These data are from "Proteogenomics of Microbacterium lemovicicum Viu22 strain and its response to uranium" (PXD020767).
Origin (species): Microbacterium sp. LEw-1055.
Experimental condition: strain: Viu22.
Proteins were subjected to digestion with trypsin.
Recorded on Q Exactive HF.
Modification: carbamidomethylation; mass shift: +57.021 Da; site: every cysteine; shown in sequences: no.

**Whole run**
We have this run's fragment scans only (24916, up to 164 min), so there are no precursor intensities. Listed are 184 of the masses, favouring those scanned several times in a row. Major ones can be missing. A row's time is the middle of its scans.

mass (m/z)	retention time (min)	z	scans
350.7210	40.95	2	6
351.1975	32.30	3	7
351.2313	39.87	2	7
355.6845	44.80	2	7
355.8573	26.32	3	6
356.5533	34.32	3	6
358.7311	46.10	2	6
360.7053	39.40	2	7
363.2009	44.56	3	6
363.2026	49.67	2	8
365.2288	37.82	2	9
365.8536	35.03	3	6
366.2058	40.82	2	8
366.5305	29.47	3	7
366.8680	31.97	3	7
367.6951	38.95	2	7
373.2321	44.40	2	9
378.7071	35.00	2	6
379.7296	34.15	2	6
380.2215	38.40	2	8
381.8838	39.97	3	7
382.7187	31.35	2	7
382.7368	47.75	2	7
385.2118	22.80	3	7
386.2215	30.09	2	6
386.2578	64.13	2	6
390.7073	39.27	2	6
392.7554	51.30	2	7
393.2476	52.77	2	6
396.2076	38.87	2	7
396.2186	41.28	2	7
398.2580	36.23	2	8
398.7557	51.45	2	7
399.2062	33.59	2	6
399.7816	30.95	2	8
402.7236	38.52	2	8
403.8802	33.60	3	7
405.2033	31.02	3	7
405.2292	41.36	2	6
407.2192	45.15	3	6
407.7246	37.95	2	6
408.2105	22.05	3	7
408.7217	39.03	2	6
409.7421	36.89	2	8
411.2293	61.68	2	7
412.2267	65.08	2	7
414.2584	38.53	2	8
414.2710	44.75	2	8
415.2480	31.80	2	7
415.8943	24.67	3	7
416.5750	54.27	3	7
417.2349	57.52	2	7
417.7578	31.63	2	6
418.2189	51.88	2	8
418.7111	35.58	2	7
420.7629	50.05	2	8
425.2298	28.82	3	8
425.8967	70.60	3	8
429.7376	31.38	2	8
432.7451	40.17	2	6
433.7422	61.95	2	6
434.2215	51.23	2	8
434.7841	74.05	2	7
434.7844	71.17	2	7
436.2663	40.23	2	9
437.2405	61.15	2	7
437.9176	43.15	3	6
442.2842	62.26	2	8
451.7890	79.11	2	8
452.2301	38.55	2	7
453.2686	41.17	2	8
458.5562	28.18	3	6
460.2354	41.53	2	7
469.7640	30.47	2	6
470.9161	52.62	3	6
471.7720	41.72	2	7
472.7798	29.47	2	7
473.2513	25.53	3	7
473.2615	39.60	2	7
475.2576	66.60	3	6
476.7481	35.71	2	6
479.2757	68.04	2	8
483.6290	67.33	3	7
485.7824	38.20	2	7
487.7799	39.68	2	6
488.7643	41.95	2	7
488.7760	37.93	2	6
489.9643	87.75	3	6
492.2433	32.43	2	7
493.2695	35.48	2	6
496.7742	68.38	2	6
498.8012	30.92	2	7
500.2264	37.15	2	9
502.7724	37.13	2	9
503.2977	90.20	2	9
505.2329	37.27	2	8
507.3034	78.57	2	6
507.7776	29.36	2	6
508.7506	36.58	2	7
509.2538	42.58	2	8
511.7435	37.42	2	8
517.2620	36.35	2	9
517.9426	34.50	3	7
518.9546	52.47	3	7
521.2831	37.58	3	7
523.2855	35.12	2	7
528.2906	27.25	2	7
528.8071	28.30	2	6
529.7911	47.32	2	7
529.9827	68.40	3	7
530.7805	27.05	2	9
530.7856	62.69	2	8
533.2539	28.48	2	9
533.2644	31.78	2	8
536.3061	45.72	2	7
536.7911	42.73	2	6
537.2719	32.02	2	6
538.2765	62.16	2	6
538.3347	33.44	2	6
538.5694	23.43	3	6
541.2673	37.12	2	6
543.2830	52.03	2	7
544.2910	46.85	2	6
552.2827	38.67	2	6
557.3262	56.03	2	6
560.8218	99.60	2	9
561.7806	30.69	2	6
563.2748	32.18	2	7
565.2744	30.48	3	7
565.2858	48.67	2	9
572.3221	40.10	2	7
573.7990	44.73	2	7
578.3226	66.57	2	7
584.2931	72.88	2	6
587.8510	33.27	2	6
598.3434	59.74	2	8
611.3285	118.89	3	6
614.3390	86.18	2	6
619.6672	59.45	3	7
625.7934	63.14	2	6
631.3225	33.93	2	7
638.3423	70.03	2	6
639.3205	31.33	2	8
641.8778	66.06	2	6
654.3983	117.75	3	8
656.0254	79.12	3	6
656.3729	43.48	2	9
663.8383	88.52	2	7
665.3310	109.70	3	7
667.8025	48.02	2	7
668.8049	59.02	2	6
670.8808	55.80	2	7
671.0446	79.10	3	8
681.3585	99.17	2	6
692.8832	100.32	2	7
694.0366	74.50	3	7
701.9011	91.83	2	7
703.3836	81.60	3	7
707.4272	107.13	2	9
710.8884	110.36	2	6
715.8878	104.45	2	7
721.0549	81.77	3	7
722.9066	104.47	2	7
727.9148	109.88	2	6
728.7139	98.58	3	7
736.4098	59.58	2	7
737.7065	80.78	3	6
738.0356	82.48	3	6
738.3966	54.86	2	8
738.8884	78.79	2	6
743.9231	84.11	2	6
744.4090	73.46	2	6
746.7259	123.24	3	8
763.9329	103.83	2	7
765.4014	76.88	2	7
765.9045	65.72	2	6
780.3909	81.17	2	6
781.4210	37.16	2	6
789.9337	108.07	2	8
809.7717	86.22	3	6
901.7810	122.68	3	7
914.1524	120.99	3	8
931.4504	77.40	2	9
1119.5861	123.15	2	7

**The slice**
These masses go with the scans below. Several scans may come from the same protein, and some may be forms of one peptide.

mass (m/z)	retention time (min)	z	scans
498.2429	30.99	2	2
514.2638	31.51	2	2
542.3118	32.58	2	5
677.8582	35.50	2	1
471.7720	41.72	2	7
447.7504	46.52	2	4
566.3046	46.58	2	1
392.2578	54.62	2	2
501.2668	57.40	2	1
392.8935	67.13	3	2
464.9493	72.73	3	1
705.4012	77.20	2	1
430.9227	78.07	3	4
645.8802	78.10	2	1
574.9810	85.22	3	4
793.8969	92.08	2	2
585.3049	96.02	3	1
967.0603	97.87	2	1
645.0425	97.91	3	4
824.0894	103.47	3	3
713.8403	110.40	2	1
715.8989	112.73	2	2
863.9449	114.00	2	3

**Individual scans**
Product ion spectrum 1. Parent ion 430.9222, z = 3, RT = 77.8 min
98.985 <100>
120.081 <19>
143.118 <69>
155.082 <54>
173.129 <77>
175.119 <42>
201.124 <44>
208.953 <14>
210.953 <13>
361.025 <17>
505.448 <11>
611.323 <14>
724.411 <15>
Peak assignments: 175.12 (y1); 611.32 (y5); 724.41 (y6); 201.12 (b2); 173.13 (a2)
Sequences that fit:
1. SLVPGLLEVAHR - 0.90

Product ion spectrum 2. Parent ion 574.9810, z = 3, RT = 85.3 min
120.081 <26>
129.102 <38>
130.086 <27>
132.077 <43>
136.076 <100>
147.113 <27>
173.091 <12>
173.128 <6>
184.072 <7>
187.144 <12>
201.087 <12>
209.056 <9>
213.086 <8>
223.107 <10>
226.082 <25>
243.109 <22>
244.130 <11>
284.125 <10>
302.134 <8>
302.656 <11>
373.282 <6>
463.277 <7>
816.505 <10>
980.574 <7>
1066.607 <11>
Peak assignments: 147.11 (y1); 373.28 (y3); 187.14 (y3 2+); 1066.61 (y9); 243.11 (b2); 129.10 (y1-H2O); 130.09 (y1-NH3); 226.08 (b2-NH3); 173.09 (int(AE-CO)); 201.09 (int(AE)); 244.13 (int(DK)); 284.13 (int(AET-H2O)); 302.13 (int(AET)); 136.08 (imm Y)
Sequences that fit:
1. NQAETLSYSIDKLIK - 0.90

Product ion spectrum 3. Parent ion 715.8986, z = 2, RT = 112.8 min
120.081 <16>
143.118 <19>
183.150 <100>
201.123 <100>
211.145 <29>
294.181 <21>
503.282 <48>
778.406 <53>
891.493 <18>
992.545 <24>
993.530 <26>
Peak assignments: 503.28 (y4); 778.41 (y6); 891.49 (y7); 992.55 (y8); 201.12 (a2); 183.15 (int(LP-CO)); 211.15 (int(LP)); 120.08 (imm F)
Sequences that fit:
1. DLPLTIFQIQDK - 0.90

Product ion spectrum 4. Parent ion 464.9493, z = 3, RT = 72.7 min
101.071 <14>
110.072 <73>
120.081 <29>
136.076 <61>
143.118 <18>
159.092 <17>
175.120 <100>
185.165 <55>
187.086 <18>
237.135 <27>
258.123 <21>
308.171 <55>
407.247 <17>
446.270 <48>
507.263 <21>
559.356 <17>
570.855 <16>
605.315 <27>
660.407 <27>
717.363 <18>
Peak assignments: 175.12 (y1); 446.27 (y4); 559.36 (y5); 660.41 (y6); 308.17 (b3); 507.26 (b5); 143.12 (a2); 101.07 (imm Q); 110.07 (imm H)
Sequences that fit:
1. GIHQALITLTAVR - 0.99

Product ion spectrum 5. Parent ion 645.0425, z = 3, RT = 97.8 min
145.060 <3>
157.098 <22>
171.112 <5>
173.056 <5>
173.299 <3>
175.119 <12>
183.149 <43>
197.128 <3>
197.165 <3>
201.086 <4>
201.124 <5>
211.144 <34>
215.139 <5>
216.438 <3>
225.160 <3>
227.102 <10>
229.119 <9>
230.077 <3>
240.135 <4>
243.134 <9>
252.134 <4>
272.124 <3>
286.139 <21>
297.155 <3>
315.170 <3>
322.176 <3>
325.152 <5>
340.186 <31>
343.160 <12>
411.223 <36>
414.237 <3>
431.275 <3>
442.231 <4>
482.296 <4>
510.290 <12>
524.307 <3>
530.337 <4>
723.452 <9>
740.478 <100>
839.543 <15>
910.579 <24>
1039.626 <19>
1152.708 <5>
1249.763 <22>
Peak assignments: 175.12 (y1); 431.28 (y3); 530.34 (y4); 740.48 (y6); 839.54 (y7); 910.58 (y8); 1039.63 (y9); 1152.71 (y10); 1249.76 (y11); 173.06 (b2); 286.14 (b3); 343.16 (b4); 442.23 (b5); 723.45 (y6-NH3); 325.15 (b4-H2O); 145.06 (a2); 414.24 (a5); 157.10 (int(GV)); 171.11 (int(LG)); 183.15 (int(LP-CO)); 197.13 (int(VP)); 201.09 (int(EA)); 201.12 (int(DL-CO)); 211.14 (int(LP)); 215.14 (int(EL-CO)); 229.12 (int(DL)); 243.13 (int(EL)); 322.18 (int(ELP-H2O)); 340.19 (int(ELP)); 411.22 (int(PLEA)); 510.29 (int(PLEAV))
Sequences that fit:
1. GDLGVELPLEAVPIVQKR - 0.99

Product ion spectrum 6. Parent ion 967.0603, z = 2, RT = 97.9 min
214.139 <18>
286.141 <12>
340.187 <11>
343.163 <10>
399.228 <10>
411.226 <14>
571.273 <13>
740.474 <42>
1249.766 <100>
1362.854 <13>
The same neutral mass as scan 5, at another charge and at about the same time. Recurring here: that scan's b3, b4, y6 and y11.
Peak assignments: 740.47 (y6); 1249.77 (y11); 1362.85 (y12); 286.14 (b3); 343.16 (b4); 571.27 (b6); 340.19 (int(ELP)); 399.23 (int(LGVE)); 411.23 (int(PLEA))
Sequences that fit:
1. GDLGVELPLEAVPIVQKR - 0.90

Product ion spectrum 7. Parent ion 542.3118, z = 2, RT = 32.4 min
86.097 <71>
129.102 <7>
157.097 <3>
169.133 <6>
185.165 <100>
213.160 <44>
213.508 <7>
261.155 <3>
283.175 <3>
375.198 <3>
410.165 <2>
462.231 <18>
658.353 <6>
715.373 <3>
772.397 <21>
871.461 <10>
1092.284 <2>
Peak assignments: 261.16 (y2); 375.20 (y3); 462.23 (y4); 658.35 (y6); 715.37 (y7); 772.40 (y8); 871.46 (y9); 213.16 (b2); 129.10 (y1-H2O); 185.17 (a2); 157.10 (int(VG)); 86.10 (imm L/I)
Sequences that fit:
1. VIVGGPVSNNK - 0.99

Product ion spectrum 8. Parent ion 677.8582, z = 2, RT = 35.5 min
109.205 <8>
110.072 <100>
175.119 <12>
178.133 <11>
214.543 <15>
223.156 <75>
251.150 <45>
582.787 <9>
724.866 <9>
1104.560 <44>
Peak assignments: 175.12 (y1); 1104.56 (y10); 251.15 (b2); 223.16 (a2); 110.07 (imm H)
Sequences that fit:
1. HITESINGSLQR - 0.60

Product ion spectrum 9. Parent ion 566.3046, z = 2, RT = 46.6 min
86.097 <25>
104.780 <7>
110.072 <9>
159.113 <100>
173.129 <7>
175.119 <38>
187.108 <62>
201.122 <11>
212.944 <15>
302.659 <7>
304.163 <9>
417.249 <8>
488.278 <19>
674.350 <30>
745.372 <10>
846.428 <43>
Peak assignments: 175.12 (y1); 304.16 (y2); 488.28 (y4); 674.35 (y6); 745.37 (y7); 846.43 (y8); 187.11 (b2); 159.11 (a2); 173.13 (int(VT-CO)); 201.12 (int(VT)); 86.10 (imm L/I)
Sequences that fit:
1. SVVTAGELAER - 0.99

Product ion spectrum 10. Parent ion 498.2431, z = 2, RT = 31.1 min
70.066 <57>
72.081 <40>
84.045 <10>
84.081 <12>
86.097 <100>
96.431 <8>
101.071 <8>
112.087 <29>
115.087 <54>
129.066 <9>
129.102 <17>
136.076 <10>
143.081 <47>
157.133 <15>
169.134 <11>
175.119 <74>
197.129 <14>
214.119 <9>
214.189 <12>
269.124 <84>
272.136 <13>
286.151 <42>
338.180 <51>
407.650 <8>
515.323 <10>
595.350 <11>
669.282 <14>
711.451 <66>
Peak assignments: 175.12 (y1); 338.18 (y2); 669.28 (y5); 143.08 (b2); 214.12 (b3); 115.09 (a2); 84.05 (imm E-H2O); 86.10 (imm L/I); 112.09 (imm R-NH3); 136.08 (imm Y)
Sequences that fit:
1. AAAIESDYR - 0.99

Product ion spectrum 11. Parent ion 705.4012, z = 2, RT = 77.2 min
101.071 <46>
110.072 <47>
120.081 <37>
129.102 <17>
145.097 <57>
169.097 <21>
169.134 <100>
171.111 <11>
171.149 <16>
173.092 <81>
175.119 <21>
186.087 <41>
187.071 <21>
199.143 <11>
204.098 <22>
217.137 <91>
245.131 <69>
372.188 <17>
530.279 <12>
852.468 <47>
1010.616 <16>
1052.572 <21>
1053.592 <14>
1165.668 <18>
Peak assignments: 204.10 (y2); 372.19 (y4); 852.47 (y9); 1052.57 (y11); 1165.67 (y12); 245.13 (b2); 186.09 (y2-H2O); 187.07 (y2-NH3); 217.14 (a2); 101.07 (imm Q)
Sequences that fit:
1. LMLSLGRPVAPAQG - 0.90

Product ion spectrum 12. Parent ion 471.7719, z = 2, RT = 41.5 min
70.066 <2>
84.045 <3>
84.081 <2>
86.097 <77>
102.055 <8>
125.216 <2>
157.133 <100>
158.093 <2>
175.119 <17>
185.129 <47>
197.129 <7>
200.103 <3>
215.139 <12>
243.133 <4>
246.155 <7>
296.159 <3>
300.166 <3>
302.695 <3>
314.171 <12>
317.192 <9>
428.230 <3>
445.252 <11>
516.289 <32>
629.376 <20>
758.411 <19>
Peak assignments: 175.12 (y1); 246.16 (y2); 317.19 (y3); 445.25 (y4); 516.29 (y5); 629.38 (y6); 758.41 (y7); 185.13 (b2); 314.17 (b3); 158.09 (y1-NH3); 300.17 (y3-NH3); 296.16 (b3-H2O); 157.13 (a2); 200.10 (int(AQ)); 215.14 (int(LE-CO)); 243.13 (int(LE)); 84.05 (imm E-H2O); 86.10 (imm L/I); 102.06 (imm E)
Sequences that fit:
1. ALEIAQAAR - 0.99

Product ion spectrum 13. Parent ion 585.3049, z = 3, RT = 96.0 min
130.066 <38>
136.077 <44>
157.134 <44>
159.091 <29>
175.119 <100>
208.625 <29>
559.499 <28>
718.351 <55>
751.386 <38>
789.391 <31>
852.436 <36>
Peak assignments: 175.12 (y1); 751.39 (y5); 852.44 (y6); 718.35 (b6); 789.39 (b7); 136.08 (imm Y); 159.09 (imm W)
Sequences that fit:
1. LRDFGEALTNWYIR - 0.90

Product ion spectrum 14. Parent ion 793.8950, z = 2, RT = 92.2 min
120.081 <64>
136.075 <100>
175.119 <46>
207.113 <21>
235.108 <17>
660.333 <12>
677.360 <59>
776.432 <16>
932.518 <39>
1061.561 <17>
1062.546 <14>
Peak assignments: 175.12 (y1); 677.36 (y5); 776.43 (y6); 932.52 (y8); 1061.56 (y9); 235.11 (b2); 660.33 (y5-NH3); 207.11 (a2); 120.08 (imm F); 136.08 (imm Y)
Sequences that fit:
1. YASGFEGVVPYIER - 0.90

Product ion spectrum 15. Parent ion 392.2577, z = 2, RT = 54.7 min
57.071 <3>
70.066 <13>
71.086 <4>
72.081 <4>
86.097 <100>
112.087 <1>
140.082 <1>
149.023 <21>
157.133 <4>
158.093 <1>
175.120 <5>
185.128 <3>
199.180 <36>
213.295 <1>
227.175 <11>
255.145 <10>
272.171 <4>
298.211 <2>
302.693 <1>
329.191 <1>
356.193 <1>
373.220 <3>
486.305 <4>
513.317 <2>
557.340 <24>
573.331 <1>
Peak assignments: 175.12 (y1); 272.17 (y2); 373.22 (y3); 486.31 (y4); 557.34 (y5); 227.18 (b2); 298.21 (b3); 158.09 (y1-NH3); 255.15 (y2-NH3); 356.19 (y3-NH3); 199.18 (a2); 157.13 (int(LA-CO)); 185.13 (int(LA)); 70.07 (imm P); 86.10 (imm L/I); 112.09 (imm R-NH3)
Sequences that fit:
1. LLALTPR - 0.99

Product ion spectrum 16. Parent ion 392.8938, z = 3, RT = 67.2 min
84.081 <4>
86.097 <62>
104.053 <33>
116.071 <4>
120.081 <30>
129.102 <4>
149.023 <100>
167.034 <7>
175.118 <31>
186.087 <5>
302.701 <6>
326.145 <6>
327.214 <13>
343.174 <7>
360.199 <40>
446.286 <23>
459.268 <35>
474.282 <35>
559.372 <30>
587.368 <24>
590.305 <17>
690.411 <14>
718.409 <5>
Peak assignments: 175.12 (y1); 360.20 (y3); 459.27 (y4); 590.31 (y5); 327.21 (b3); 474.28 (b4); 587.37 (b5); 718.41 (b6); 343.17 (y3-NH3); 446.29 (a4); 559.37 (a5); 690.41 (a6); 186.09 (int(GQ)); 86.10 (imm L/I); 104.05 (imm M); 120.08 (imm F)
Sequences that fit:
1. RGLFLMVGQR - 0.99

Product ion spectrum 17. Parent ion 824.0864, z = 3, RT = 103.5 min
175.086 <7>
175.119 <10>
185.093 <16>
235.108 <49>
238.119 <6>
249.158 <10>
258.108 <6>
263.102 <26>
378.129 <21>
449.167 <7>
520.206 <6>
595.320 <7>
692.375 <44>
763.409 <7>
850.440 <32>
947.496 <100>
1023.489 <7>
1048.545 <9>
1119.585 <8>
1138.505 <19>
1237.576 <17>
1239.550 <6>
Peak assignments: none
Sequences that fit: unknown
A peptide near this m/z would explain some peaks: DFDAAFEKVDVIATPSAPTTAFR, charge 3, m/z 823.75; its peaks: 175.12 (y1); 263.10 (b2); 378.13 (b3); 449.17 (b4); 520.21 (b5); 595.32 (y5); 692.38 (y6); 763.41 (y7); 850.44 (y8); 947.50 (y9); 1048.55 (y10); 1119.59 (y11); 1138.51 (b10); 1237.58 (b11)

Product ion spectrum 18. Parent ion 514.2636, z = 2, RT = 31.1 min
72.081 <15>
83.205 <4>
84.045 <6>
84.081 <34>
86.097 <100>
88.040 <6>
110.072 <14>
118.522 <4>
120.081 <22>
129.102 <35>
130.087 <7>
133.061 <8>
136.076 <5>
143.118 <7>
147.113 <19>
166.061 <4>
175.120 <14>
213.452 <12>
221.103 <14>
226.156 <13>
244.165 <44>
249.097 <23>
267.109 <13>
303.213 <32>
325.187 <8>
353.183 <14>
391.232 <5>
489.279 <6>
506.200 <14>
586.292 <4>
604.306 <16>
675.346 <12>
Peak assignments: 175.12 (y1); 303.21 (y2); 489.28 (y4); 604.31 (y5); 675.35 (y6); 353.18 (b4); 586.29 (y5-H2O); 84.05 (a1); 325.19 (a4); 84.08 (imm K-NH3); 86.10 (imm L/I); 88.04 (imm D)
Sequences that fit:
1. [-17.0265]-QAGLADADKR - 0.99

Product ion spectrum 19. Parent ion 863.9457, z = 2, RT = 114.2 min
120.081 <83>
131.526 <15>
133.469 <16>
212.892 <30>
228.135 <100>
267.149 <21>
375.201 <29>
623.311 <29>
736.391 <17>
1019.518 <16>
Peak assignments: 623.31 (y6); 736.39 (y7); 1019.52 (y10); 228.14 (b2); 375.20 (b3); 120.08 (imm F)
Sequences that fit:
1. LNFFVSPADLPLHAEG - 0.90

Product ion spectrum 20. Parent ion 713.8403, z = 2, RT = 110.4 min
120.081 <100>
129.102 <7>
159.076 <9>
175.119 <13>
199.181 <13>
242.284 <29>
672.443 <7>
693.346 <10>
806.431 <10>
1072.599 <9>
Peak assignments: 175.12 (y1); 693.35 (y5); 806.43 (y6); 159.08 (b2); 120.08 (imm F)
Sequences that fit:
1. TGFEDALFANWR - 0.90

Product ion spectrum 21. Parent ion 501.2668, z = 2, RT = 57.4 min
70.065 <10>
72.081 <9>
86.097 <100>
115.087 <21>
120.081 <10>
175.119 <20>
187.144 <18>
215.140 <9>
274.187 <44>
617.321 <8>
Peak assignments: 175.12 (y1); 274.19 (y2); 617.32 (y5); 115.09 (a2); 72.08 (imm V); 86.10 (imm L/I)
Sequences that fit:
1. AALELDDVR - 0.90

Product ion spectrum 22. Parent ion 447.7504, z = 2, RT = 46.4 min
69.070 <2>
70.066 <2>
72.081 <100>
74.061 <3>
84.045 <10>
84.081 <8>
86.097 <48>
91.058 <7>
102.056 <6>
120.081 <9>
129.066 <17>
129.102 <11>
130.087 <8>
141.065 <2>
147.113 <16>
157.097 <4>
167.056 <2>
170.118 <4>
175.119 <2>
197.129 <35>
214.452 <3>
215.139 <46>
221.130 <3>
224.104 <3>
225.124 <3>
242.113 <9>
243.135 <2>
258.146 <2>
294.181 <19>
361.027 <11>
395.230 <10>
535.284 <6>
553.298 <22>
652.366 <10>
Peak assignments: 147.11 (y1); 294.18 (y2); 395.23 (y3); 553.30 (y5); 652.37 (y6); 243.14 (b2); 129.10 (y1-H2O); 130.09 (y1-NH3); 535.28 (y5-H2O); 225.12 (b2-H2O); 102.06 (a1); 215.14 (a2); 157.10 (int(VG)); 258.15 (int(VGT)); 72.08 (imm V); 74.06 (imm T); 84.05 (imm E-H2O); 84.08 (imm K-NH3); 86.10 (imm L/I); 120.08 (imm F)
Sequences that fit:
1. EIVGTTFK - 0.99

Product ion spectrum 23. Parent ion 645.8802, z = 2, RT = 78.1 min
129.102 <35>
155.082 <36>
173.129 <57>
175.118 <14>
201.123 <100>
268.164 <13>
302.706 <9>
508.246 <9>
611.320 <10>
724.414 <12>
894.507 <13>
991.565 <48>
The same neutral mass as scan 1, at another charge and at about the same time. Recurring here: scan 1's b2, y1, y5 and y6.
Peak assignments: 175.12 (y1); 611.32 (y5); 724.41 (y6); 894.51 (y8); 991.57 (y9); 201.12 (b2); 173.13 (a2); 155.08 (int(PG)); 268.16 (int(PGL))
Sequences that fit:
1. SLVPGLLEVAHR - 0.99

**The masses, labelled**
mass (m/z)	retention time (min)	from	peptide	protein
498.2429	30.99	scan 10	AAAIESDYR	-
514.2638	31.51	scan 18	[-17.0265]-QAGLADADKR	-
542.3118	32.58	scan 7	VIVGGPVSNNK	pyk
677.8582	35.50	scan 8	HITESINGSLQR (uncertain)	-
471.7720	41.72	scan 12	ALEIAQAAR	-
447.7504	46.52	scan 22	EIVGTTFK	pyk
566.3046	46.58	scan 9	SVVTAGELAER	-
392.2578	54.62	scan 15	LLALTPR	-
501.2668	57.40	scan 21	AALELDDVR	-
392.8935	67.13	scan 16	RGLFLMVGQR	-
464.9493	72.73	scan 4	GIHQALITLTAVR	-
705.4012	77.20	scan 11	LMLSLGRPVAPAQG	-
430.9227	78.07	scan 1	SLVPGLLEVAHR	-
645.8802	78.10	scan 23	SLVPGLLEVAHR	-
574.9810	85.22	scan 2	NQAETLSYSIDKLIK	-
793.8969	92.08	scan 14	YASGFEGVVPYIER	-
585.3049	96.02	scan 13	LRDFGEALTNWYIR	-
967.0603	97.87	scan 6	GDLGVELPLEAVPIVQKR	pyk
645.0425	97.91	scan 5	GDLGVELPLEAVPIVQKR	pyk
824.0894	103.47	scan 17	unknown	-
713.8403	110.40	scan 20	TGFEDALFANWR	-
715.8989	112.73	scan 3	DLPLTIFQIQDK	-
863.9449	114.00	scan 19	LNFFVSPADLPLHAEG	-

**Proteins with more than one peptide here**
- Scans 5, 6, 7 and 22: 3 peptides of Pyruvate kinase (pyk, A0A2T7WHM2, Microbacterium testaceum). These scans cover residues 102-109, 144-154 and 242-259 of its 481 residues.